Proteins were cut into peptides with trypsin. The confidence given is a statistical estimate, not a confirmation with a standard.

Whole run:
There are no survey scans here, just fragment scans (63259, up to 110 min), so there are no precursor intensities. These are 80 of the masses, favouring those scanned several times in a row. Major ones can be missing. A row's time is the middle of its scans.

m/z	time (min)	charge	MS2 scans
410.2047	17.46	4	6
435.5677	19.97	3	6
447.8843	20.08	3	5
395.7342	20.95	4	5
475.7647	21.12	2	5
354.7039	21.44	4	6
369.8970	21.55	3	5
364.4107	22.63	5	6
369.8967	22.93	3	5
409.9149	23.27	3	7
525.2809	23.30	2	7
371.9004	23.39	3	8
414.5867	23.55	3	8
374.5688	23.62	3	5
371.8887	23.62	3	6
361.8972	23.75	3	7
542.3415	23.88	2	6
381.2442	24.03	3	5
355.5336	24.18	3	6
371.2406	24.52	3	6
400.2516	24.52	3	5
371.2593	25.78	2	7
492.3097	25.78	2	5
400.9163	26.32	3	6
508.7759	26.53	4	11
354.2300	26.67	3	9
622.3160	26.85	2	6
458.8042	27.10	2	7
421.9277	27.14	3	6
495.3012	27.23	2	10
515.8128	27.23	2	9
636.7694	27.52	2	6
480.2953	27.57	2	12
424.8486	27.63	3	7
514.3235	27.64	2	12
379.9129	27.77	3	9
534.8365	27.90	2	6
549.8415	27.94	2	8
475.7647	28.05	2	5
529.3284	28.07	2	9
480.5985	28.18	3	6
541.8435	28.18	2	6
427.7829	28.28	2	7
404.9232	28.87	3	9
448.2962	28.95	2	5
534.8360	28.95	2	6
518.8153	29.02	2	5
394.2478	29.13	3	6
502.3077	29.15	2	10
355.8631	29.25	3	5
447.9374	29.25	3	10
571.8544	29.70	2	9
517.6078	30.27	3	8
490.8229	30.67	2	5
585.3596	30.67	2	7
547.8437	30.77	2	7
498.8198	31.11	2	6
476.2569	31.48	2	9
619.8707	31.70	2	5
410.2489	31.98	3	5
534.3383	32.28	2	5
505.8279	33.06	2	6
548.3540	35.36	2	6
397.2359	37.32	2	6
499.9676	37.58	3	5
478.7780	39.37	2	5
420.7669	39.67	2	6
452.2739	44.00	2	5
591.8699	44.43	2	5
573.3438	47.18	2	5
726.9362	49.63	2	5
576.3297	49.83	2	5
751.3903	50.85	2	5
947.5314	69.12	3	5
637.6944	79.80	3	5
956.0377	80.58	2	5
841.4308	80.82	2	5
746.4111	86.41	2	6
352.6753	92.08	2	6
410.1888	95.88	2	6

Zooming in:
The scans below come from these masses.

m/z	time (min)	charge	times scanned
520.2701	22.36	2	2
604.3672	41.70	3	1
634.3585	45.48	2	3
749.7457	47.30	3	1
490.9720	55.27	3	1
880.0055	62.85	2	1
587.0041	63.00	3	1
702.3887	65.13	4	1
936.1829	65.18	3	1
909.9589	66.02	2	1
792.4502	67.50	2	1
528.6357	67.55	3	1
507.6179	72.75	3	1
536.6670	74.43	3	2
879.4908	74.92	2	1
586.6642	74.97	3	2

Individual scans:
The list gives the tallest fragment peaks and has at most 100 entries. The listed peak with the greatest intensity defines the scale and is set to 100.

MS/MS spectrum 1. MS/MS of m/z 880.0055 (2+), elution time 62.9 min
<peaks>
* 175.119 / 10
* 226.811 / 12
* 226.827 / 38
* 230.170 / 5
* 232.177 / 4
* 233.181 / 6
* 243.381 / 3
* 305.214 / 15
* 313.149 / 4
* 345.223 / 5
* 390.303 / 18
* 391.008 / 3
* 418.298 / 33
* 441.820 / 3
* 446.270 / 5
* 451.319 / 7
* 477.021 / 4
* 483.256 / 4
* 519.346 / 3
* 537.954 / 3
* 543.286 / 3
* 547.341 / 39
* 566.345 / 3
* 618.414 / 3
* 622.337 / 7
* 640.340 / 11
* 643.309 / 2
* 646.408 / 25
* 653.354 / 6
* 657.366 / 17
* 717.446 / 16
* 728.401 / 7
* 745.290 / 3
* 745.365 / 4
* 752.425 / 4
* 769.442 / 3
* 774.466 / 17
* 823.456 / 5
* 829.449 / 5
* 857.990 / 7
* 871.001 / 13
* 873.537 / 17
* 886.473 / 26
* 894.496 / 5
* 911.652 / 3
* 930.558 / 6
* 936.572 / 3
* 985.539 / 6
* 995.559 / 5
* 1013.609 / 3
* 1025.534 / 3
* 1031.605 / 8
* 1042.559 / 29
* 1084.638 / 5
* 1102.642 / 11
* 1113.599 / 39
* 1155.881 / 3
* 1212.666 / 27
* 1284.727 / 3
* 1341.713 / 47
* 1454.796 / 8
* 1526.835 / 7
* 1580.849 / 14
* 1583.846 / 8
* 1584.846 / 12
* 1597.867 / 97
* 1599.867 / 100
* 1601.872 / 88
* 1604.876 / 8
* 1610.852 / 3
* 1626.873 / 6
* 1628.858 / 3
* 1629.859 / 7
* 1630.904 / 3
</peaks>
Identified fragments: {"175.12": "y1", "345.22": "y3", "446.27": "y4", "657.37": "y6", "728.40": "y7", "829.45": "y8", "886.47": "y9", "985.54": "y10", "1042.56": "y11", "1113.60": "y12", "1212.67": "y13", "1341.71": "y14", "418.30": "b1", "547.34": "b2", "646.41": "b3", "717.45": "b4", "774.47": "b5", "873.54": "b6", "930.56": "b7", "1031.61": "b8", "1102.64": "b9", "543.29": "y5-NH3", "640.34": "y6-NH3", "1025.53": "y11-NH3", "1084.64": "b9-H2O", "390.30": "a1", "519.35": "a2", "618.41": "a3", "871.00": "p-H2O²⁺", "313.15": "int PNT", "483.26": "int PNTGI", "305.21": "intact tag"}
Rank 1: (tmtpro)-IEVAGVGTAPNTGIR, 0.99

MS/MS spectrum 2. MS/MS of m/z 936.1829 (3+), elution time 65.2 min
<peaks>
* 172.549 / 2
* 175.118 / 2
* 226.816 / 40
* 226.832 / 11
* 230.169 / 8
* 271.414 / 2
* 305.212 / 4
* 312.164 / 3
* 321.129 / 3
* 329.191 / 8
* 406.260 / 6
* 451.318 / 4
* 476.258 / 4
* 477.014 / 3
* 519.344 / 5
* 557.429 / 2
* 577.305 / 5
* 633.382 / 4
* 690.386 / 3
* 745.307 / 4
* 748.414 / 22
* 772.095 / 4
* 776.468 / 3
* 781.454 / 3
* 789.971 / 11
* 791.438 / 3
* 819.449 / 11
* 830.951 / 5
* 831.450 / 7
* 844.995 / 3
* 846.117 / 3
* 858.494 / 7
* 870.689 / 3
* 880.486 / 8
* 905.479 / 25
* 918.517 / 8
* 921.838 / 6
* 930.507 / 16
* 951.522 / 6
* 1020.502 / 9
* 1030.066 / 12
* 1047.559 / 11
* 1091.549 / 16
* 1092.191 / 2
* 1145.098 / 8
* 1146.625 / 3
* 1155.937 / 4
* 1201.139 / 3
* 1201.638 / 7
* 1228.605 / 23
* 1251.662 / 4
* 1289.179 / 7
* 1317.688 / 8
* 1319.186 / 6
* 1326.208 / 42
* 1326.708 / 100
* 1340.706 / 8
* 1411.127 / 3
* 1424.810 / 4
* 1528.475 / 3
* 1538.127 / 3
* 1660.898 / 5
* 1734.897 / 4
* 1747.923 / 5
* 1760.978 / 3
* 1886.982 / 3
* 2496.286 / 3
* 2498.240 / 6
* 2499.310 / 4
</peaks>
Identified fragments: {"175.12": "y1", "329.19": "y3", "476.26": "y4", "577.31": "y5", "690.39": "y6", "791.44": "y7", "905.48": "y8", "1020.50": "y9", "1091.55": "y10", "1228.61": "y11", "1660.90": "y12", "830.95": "y12²⁺", "880.49": "y13²⁺", "1030.07": "y16²⁺", "1201.14": "y19²⁺", "406.26": "b1", "519.34": "b2", "633.38": "b3", "748.41": "b4", "819.45": "b5", "918.52": "b6", "1047.56": "b7", "1146.63": "b8", "789.97": "b9²⁺", "858.49": "b10²⁺", "951.52": "b12²⁺", "312.16": "y3-NH3", "781.45": "b9-NH3²⁺", "930.51": "p-NH3³⁺", "305.21": "intact tag", "831.45": "y12²⁺ iso1", "1201.64": "y19²⁺ iso1"}
Rank 1: (tmtpro)-TLNDAVEVK(tmtpro)HADNTLTFGPR, 0.99

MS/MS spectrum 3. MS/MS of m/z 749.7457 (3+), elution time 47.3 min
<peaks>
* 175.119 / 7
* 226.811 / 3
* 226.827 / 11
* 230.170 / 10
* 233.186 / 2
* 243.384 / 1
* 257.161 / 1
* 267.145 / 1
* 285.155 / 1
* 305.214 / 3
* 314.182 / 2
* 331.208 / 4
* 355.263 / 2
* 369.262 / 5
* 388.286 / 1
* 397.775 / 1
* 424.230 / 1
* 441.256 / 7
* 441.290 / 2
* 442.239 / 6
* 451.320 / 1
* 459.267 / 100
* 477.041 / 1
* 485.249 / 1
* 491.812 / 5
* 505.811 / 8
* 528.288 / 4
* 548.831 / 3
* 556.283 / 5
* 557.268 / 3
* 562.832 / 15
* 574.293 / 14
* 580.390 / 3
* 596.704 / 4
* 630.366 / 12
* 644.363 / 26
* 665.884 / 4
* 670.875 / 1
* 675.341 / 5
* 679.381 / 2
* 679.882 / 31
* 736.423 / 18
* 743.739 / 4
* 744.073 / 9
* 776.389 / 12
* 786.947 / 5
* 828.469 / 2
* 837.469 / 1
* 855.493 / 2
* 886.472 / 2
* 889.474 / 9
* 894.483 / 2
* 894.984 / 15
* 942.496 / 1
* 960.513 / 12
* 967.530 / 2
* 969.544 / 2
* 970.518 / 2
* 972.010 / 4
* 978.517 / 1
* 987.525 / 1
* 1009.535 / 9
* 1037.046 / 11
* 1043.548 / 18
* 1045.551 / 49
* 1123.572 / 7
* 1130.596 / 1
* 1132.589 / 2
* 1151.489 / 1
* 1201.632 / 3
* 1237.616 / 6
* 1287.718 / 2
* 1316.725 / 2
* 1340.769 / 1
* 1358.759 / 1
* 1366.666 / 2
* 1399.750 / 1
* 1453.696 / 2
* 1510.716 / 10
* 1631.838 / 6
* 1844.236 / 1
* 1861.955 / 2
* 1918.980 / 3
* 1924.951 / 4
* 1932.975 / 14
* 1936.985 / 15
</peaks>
Identified fragments: {"175.12": "y1", "331.21": "y3", "459.27": "y4", "574.29": "y5", "675.34": "y6", "776.39": "y7", "889.47": "y8", "960.51": "y9", "1123.57": "y10", "1237.62": "y11", "1366.67": "y12", "1453.70": "y13", "1510.72": "y14", "369.26": "b1²⁺", "397.78": "b2²⁺", "441.29": "b3²⁺", "505.81": "b4²⁺", "562.83": "b5²⁺", "1287.72": "b6", "644.36": "b6²⁺", "1358.76": "b7", "679.88": "b7²⁺", "736.42": "b8²⁺", "786.95": "b9²⁺", "837.47": "b10²⁺", "894.98": "b11²⁺", "987.53": "b13²⁺", "257.16": "y2-NH3", "314.18": "y3-NH3", "441.26": "y4-H2O", "442.24": "y4-NH3", "557.27": "y5-NH3", "942.50": "y9-H2O", "670.88": "b7-H2O²⁺", "828.47": "b10-H2O²⁺", "886.47": "b11-NH3²⁺", "978.52": "b13-H2O²⁺", "743.74": "p-H2O³⁺", "744.07": "p-NH3³⁺", "285.16": "int QGV", "305.21": "intact tag"}
Rank 1: (tmtpro)-K(tmtpro)GSENYALTTN(deam)QGVR, 0.99

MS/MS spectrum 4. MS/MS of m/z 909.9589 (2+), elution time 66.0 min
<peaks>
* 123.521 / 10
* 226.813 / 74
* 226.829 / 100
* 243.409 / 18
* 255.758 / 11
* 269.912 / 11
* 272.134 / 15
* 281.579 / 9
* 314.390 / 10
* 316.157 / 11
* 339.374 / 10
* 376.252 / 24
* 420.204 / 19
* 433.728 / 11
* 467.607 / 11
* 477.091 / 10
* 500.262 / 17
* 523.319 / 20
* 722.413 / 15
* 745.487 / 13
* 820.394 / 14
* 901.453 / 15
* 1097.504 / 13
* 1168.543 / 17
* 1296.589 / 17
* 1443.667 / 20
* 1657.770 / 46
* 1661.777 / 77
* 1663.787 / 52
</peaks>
Identified fragments: {"420.20": "y3", "820.39": "y7", "1097.50": "y9", "1168.54": "y10", "1296.59": "y11", "1443.67": "y12", "376.25": "b1", "523.32": "b2", "722.41": "b4", "272.13": "y2-NH3", "901.45": "p-NH3²⁺"}
Rank 1: (tmtpro)-AFQANYSALEMNR, 0.50; or (tmtpro)-AFQANYSAIEMNR, 0.50
The sequence fits with Ile and with Leu.

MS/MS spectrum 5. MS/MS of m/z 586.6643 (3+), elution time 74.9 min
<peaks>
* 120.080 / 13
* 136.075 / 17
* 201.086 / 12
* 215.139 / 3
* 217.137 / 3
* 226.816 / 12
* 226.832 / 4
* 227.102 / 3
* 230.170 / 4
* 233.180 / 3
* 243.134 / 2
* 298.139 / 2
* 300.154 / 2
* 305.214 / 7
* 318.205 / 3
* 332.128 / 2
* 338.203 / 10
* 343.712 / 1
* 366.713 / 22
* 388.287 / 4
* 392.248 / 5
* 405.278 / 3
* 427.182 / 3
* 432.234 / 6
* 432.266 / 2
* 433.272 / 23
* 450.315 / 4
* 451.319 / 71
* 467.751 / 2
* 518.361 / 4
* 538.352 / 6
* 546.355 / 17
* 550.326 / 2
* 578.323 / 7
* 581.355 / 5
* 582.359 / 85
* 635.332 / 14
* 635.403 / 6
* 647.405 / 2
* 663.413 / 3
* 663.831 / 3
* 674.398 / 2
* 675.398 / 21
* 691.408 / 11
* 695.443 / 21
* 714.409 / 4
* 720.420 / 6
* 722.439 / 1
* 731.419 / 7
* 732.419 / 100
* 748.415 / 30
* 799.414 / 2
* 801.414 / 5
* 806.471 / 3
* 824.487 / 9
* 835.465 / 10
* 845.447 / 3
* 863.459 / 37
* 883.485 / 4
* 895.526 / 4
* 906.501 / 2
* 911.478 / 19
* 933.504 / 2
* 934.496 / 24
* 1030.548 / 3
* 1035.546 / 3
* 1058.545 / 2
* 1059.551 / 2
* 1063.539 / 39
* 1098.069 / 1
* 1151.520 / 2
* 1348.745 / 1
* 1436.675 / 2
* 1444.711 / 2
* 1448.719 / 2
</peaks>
Identified fragments: {"451.32": "y1", "582.36": "y2", "695.44": "y3", "824.49": "y4", "895.53": "y5", "433.27": "b1", "546.36": "b2", "675.40": "b3", "732.42": "b4", "863.46": "b5", "934.50": "b6", "1063.54": "b7", "806.47": "y4-H2O", "714.41": "b4-H2O", "845.45": "b5-H2O", "405.28": "a1", "518.36": "a2", "647.41": "a3", "835.47": "a5", "906.50": "a6", "1035.55": "a7", "201.09": "int AE", "215.14": "int IE-CO", "243.13": "int IE", "300.15": "int IEG", "332.13": "int MAE", "305.21": "intact tag"}
Rank 1: (tmtpro)-QIEGMAEIMK(tmtpro), 0.99

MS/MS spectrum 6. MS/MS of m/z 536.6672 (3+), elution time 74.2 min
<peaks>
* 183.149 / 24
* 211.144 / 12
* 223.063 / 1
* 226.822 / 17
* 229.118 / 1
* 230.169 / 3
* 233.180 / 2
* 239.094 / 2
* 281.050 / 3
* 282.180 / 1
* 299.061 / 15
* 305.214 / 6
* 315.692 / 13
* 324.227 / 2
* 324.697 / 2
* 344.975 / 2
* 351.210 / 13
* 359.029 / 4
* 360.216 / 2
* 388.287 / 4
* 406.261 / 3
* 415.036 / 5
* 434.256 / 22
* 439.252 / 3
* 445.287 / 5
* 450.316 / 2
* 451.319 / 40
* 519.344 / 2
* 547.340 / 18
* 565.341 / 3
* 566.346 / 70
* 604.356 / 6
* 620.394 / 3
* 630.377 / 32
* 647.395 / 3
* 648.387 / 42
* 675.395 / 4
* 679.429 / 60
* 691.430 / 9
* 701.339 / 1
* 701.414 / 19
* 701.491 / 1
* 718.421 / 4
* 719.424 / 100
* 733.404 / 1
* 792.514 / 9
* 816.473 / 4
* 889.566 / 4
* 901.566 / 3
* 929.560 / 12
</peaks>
Identified fragments: {"451.32": "y1", "566.35": "y2", "679.43": "y3", "792.51": "y4", "889.57": "y5", "445.29": "y5²⁺", "434.26": "b1", "547.34": "b2", "648.39": "b3", "719.42": "b4", "816.47": "b5", "929.56": "b6", "630.38": "b3-H2O", "701.41": "b4-H2O", "406.26": "a1", "519.34": "a2", "620.39": "a3", "691.43": "a4", "901.57": "a6", "183.15": "int PI-CO", "211.14": "int PI", "229.12": "int LD", "282.18": "int API", "324.23": "int PIL", "439.25": "int PILD", "305.21": "intact tag"}
Rank 1: (tmtpro)-ELTAPILDK(tmtpro), 0.99

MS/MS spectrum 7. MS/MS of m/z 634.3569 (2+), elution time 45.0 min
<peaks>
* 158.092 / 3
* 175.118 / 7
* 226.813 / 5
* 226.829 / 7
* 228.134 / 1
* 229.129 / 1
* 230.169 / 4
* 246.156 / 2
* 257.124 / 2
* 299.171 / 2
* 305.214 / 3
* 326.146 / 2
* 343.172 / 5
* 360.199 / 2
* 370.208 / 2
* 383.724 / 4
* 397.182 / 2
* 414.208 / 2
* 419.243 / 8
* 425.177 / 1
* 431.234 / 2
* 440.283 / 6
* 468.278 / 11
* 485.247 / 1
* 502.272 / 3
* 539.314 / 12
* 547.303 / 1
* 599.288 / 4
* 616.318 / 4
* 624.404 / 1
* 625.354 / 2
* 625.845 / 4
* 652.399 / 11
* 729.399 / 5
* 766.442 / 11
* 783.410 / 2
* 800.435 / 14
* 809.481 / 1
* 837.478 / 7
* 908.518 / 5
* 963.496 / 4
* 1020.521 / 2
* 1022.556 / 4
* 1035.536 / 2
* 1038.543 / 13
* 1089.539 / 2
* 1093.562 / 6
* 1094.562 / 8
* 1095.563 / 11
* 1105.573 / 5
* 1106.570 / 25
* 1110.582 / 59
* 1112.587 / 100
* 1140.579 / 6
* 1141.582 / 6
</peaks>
Identified fragments: {"175.12": "y1", "246.16": "y2", "360.20": "y3", "431.23": "y4", "502.27": "y5", "616.32": "y6", "729.40": "y7", "800.44": "y8", "468.28": "b1", "539.31": "b2", "652.40": "b3", "766.44": "b4", "837.48": "b5", "908.52": "b6", "1022.56": "b7", "158.09": "y1-NH3", "229.13": "y2-NH3", "343.17": "y3-NH3", "414.21": "y4-NH3", "485.25": "y5-NH3", "599.29": "y6-NH3", "783.41": "y8-NH3", "440.28": "a1", "624.40": "a3", "809.48": "a5", "625.35": "p-H2O²⁺", "625.85": "p-NH3²⁺", "257.12": "int NAA", "299.17": "int ALN", "370.21": "int ALNA", "305.21": "intact tag"}
Rank 1: (tmtpro)-YALNAANAR, 0.99

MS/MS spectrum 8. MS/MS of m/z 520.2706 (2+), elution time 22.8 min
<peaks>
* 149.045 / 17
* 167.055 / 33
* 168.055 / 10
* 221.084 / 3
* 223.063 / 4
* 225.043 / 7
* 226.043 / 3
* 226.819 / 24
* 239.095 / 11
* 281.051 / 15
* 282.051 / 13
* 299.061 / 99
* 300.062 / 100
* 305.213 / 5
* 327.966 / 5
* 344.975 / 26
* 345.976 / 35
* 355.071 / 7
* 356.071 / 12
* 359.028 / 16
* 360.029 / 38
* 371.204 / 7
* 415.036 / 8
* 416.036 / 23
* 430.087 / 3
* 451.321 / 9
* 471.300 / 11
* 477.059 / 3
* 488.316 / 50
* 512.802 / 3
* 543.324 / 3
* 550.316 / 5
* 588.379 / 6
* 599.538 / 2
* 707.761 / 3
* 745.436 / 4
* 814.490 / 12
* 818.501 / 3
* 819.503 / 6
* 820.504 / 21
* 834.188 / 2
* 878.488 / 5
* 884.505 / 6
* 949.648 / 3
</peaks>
Identified fragments: -
Rank 1: unassigned

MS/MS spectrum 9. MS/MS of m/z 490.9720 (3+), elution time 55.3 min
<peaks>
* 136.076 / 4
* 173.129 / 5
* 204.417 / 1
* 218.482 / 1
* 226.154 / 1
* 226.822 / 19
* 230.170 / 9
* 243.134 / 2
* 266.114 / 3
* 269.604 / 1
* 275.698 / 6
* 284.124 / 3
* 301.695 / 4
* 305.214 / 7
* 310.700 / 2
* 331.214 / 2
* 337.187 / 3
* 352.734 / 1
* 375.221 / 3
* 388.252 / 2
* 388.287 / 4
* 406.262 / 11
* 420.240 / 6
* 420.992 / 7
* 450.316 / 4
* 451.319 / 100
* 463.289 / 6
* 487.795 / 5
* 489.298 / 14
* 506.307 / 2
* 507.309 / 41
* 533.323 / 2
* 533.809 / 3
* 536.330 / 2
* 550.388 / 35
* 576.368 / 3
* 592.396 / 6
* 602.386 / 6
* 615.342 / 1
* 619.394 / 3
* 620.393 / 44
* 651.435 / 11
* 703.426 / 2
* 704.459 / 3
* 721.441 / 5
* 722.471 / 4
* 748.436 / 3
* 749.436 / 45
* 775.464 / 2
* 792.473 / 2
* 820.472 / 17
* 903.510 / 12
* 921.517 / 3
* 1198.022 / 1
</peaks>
Identified fragments: {"451.32": "y1", "550.39": "y2", "275.70": "y2²⁺", "651.44": "y3", "722.47": "y4", "533.32": "y7²⁺", "406.26": "b1", "507.31": "b2", "620.39": "b3", "749.44": "b4", "820.47": "b5", "921.52": "b6", "704.46": "y4-H2O", "352.73": "y4-H2O²⁺", "489.30": "b2-H2O", "602.39": "b3-H2O", "903.51": "b6-H2O", "592.40": "a3", "721.44": "a4", "792.47": "a5", "243.13": "int LE", "305.21": "intact tag"}
Rank 1: (tmtpro)-TTLEATVK(tmtpro), 0.99

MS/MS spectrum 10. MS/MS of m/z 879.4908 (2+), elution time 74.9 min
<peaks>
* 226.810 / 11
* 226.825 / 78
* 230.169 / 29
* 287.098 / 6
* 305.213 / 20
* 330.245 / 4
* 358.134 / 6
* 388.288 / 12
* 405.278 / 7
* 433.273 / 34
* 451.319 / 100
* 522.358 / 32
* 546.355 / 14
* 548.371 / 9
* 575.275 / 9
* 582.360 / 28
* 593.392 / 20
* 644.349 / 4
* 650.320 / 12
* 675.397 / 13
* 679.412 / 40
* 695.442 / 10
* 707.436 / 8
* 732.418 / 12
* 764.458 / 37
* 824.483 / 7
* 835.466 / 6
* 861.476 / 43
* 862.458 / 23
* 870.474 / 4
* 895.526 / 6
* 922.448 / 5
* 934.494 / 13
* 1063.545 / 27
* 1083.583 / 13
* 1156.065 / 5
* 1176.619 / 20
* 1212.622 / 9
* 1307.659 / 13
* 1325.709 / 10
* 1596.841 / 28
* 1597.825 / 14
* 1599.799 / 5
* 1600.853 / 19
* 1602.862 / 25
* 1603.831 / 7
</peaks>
Same neutral mass as scan 5, at another charge and at about the same time. Recurring here: scan 5's b4, b6, b7, y1, y2, y3, y4 and y5.
Identified fragments: {"451.32": "y1", "582.36": "y2", "695.44": "y3", "824.48": "y4", "895.53": "y5", "1083.58": "y7", "1212.62": "y8", "1325.71": "y9", "433.27": "b1", "546.36": "b2", "675.40": "b3", "732.42": "b4", "934.49": "b6", "1063.55": "b7", "1176.62": "b8", "1307.66": "b9", "405.28": "a1", "305.21": "intact tag"}
Rank 1: (tmtpro)-QIEGMAEIMK(tmtpro), 0.99

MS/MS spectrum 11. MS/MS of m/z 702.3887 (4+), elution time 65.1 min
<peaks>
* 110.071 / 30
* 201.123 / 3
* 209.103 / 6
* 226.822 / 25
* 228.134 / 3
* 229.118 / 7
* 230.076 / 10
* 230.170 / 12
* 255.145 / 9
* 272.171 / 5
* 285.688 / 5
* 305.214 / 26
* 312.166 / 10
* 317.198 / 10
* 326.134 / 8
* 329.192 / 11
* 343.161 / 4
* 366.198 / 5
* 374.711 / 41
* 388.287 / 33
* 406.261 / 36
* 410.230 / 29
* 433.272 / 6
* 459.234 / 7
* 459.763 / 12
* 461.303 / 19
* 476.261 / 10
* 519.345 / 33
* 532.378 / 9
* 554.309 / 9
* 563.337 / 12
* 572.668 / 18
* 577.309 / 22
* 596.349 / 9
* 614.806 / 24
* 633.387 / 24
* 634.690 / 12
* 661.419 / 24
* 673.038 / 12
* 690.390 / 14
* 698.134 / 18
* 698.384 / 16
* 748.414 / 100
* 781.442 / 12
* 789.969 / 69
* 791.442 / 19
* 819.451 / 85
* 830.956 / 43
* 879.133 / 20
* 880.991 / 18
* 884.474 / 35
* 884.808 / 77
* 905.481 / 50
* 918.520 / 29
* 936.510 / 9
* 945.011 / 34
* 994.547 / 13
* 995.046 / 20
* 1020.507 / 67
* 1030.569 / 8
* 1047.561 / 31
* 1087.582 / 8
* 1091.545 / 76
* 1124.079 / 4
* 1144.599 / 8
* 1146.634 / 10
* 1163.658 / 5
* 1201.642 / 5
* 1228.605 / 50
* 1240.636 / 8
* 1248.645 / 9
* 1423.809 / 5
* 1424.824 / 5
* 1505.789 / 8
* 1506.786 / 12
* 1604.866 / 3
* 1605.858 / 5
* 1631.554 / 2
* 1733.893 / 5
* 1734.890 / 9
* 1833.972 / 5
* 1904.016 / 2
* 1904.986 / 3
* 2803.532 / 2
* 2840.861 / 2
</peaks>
The same neutral mass as scan 2, at another charge and at about the same time. Shared peaks include scan 2's y5, y6, y7, y8, y9, y10, y11 and y12²⁺.
Identified fragments: {"272.17": "y2", "329.19": "y3", "476.26": "y4", "577.31": "y5", "690.39": "y6", "791.44": "y7", "905.48": "y8", "1020.51": "y9", "1091.55": "y10", "1228.61": "y11", "614.81": "y11²⁺", "830.96": "y12²⁺", "554.31": "y12³⁺", "945.01": "y14²⁺", "994.55": "y15²⁺", "1087.58": "y17²⁺", "1144.60": "y18²⁺", "406.26": "b1", "519.35": "b2", "633.39": "b3", "748.41": "b4", "819.45": "b5", "918.52": "b6", "1047.56": "b7", "1146.63": "b8", "789.97": "b9²⁺", "572.67": "b10³⁺", "596.35": "b11³⁺", "634.69": "b12³⁺", "255.15": "y2-NH3", "312.17": "y3-NH3", "459.23": "y4-NH3", "698.13": "p-NH3⁴⁺", "201.12": "int VE-CO", "209.10": "int HA", "228.13": "int LN", "229.12": "int VE", "230.08": "int ND", "343.16": "int LND", "532.38": "int VK(tmtpro)", "661.42": "int EVK(tmtpro)", "110.07": "immonium H", "305.21": "intact tag", "698.38": "p-NH3⁴⁺ iso1", "995.05": "y15²⁺ iso1"}
Rank 1: (tmtpro)-TLNDAVEVK(tmtpro)HADNTLTFGPR, 0.99

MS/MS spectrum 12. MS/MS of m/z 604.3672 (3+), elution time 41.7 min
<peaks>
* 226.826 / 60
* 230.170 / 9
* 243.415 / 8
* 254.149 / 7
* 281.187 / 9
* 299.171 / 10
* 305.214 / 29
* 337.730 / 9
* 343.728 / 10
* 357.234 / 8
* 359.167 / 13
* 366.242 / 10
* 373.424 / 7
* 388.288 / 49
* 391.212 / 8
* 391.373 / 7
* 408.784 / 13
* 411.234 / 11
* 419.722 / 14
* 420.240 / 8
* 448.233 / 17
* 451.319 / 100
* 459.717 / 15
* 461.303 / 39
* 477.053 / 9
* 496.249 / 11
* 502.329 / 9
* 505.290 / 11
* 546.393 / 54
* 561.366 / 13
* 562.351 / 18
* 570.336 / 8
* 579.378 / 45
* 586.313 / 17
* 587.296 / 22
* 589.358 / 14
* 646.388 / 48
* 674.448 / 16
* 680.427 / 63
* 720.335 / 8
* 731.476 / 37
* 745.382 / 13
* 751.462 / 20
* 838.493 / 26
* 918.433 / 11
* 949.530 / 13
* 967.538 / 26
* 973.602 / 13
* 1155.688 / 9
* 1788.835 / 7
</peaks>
Identified fragments: {"451.32": "y1", "579.38": "y2", "680.43": "y3", "751.46": "y4", "838.49": "y5", "967.54": "y6", "546.39": "b2", "674.45": "b3", "337.73": "b3²⁺", "731.48": "b4", "366.24": "b4²⁺", "973.60": "b6", "561.37": "y2-H2O", "562.35": "y2-NH3", "411.23": "y5-NH3²⁺", "949.53": "y6-H2O", "357.23": "b4-H2O²⁺", "299.17": "int QGI", "305.21": "intact tag"}
Rank 1: LK(tmtpro)QGIESATQK(tmtpro), 0.99

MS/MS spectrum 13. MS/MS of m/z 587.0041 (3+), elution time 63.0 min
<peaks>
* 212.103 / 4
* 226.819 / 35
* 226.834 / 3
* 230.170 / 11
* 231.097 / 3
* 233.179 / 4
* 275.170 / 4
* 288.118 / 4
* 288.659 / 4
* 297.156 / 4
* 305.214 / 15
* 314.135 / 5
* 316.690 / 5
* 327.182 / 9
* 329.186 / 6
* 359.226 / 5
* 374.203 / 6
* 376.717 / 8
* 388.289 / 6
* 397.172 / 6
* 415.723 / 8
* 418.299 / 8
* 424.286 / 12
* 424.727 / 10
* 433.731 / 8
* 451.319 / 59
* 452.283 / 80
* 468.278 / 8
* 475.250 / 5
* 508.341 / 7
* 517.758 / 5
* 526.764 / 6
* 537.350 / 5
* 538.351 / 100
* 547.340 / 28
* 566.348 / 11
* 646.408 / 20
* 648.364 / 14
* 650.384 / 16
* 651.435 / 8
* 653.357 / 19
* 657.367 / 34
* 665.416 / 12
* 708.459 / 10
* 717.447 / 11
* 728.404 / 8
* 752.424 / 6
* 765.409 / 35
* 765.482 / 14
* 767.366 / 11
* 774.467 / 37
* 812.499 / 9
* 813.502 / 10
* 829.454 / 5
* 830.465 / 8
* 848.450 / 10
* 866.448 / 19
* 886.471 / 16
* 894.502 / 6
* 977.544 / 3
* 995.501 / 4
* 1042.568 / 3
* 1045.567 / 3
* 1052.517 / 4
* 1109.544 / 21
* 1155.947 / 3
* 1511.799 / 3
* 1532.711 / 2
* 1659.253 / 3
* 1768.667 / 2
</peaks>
The same neutral mass as scan 1, at another charge and at about the same time. Recurring here: scan 1's b3, b4, b5, y6, y7, y8, y9 and y11.
Identified fragments: {"657.37": "y6", "329.19": "y6²⁺", "728.40": "y7", "829.45": "y8", "886.47": "y9", "1042.57": "y11", "418.30": "b1", "547.34": "b2", "646.41": "b3", "717.45": "b4", "774.47": "b5", "305.21": "intact tag"}
Rank 1: (tmtpro)-IEVAGVGTAPNTGIR, 0.99
Probable second peptide in the scan: (tmtpro)-FPTDTEGGLSK(tmtpro), 3+, precursor 587.33. Ions: y1 451.32, y2 538.35, b3 650.38, y3 651.44, y4 708.46, b4 765.41, y5 765.48, b6 995.50, b7 1052.52, b8 1109.54

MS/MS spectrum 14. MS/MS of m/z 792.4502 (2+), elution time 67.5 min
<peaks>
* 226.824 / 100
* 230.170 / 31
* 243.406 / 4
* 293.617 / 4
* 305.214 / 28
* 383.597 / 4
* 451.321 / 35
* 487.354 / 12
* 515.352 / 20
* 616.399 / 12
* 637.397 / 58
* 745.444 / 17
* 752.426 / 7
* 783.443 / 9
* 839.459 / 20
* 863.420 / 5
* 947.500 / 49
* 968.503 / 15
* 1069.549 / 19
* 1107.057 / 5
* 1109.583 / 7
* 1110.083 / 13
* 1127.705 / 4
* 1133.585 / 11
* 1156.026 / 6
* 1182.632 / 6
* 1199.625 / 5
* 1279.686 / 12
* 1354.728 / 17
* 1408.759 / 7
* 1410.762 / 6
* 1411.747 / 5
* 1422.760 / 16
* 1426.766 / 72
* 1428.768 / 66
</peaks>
Identified fragments: {"451.32": "y1", "637.40": "y2", "752.43": "y3", "839.46": "y4", "968.50": "y5", "1069.55": "y6", "1182.63": "y7", "515.35": "b2", "616.40": "b3", "745.44": "b4", "947.50": "b6", "1133.59": "b7", "487.35": "a2", "783.44": "p-H2O²⁺", "305.21": "intact tag"}
Rank 1: (tmtpro)-PLTESDWK(tmtpro), 0.99

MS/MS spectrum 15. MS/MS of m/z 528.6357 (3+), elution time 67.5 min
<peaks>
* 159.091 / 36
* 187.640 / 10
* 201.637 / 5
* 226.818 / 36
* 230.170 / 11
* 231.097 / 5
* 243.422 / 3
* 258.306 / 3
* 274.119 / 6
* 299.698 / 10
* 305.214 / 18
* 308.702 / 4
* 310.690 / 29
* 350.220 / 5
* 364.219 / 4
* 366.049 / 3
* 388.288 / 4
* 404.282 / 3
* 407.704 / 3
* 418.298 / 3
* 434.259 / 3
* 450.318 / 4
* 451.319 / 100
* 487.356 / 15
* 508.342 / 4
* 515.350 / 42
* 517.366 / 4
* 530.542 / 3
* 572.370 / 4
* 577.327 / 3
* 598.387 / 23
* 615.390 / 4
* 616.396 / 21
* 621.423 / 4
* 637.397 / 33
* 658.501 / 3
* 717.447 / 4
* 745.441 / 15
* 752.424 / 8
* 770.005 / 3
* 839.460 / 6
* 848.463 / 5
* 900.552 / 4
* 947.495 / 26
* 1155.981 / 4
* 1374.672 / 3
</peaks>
The same neutral mass as scan 14, at another charge and at about the same time. Recurring here: that scan's b2, b3, b4, b6, y1, y2, y3 and y4.
Identified fragments: {"451.32": "y1", "637.40": "y2", "752.42": "y3", "839.46": "y4", "515.35": "b2", "616.40": "b3", "745.44": "b4", "947.50": "b6", "310.69": "y2-NH3²⁺", "598.39": "b3-H2O", "487.36": "a2", "717.45": "a4", "231.10": "int TE", "159.09": "immonium W", "305.21": "intact tag"}
Rank 1: (tmtpro)-PLTESDWK(tmtpro), 0.99

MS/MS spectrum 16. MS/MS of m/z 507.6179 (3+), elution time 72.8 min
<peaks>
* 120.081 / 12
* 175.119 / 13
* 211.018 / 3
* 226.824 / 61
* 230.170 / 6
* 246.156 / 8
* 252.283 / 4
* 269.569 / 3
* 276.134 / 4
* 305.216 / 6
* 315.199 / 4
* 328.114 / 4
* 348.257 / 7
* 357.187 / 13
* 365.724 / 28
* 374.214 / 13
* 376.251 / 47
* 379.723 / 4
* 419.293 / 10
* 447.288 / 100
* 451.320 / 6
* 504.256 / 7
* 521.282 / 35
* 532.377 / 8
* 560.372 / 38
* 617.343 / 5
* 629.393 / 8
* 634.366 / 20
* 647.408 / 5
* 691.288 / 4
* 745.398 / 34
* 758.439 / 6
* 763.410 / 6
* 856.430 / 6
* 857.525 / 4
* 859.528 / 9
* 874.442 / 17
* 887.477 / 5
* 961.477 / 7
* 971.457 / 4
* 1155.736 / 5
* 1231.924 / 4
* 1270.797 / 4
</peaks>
Identified fragments: {"175.12": "y1", "246.16": "y2", "374.21": "y3", "521.28": "y4", "634.37": "y5", "763.41": "y6", "874.44": "y7", "961.48": "y8", "376.25": "b1", "447.29": "b2", "560.37": "b3", "647.41": "b4", "758.44": "b5", "887.48": "b6", "357.19": "y3-NH3", "504.26": "y4-NH3", "617.34": "y5-NH3", "745.40": "y6-H2O", "856.43": "y7-H2O", "629.39": "b4-H2O", "348.26": "a1", "419.29": "a2", "532.38": "a3", "276.13": "int FQ", "328.11": "int SE(-h2o)E", "120.08": "immonium F", "305.22": "intact tag"}
Rank 1: (tmtpro)-AALSE(-h2o)ELFQAR, 0.85; or another sequence or form, 0.15

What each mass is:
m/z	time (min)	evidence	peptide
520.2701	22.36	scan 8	unlabelled
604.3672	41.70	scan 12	LK(tmtpro)QGIESATQK(tmtpro)
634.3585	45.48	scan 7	(tmtpro)-YALNAANAR
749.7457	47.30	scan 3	(tmtpro)-K(tmtpro)GSENYALTTN(deam)QGVR
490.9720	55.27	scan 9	(tmtpro)-TTLEATVK(tmtpro)
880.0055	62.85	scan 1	(tmtpro)-IEVAGVGTAPNTGIR
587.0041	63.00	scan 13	(tmtpro)-IEVAGVGTAPNTGIR
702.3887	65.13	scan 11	(tmtpro)-TLNDAVEVK(tmtpro)HADNTLTFGPR
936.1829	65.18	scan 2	(tmtpro)-TLNDAVEVK(tmtpro)HADNTLTFGPR
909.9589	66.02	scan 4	(tmtpro)-AFQANYSALEMNR (I or L uncertain)
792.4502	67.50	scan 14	(tmtpro)-PLTESDWK(tmtpro)
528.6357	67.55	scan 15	(tmtpro)-PLTESDWK(tmtpro)
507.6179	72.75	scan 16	(tmtpro)-AALSE(-h2o)ELFQAR
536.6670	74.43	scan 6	(tmtpro)-ELTAPILDK(tmtpro)
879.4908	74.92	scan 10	(tmtpro)-QIEGMAEIMK(tmtpro)
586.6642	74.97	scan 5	(tmtpro)-QIEGMAEIMK(tmtpro)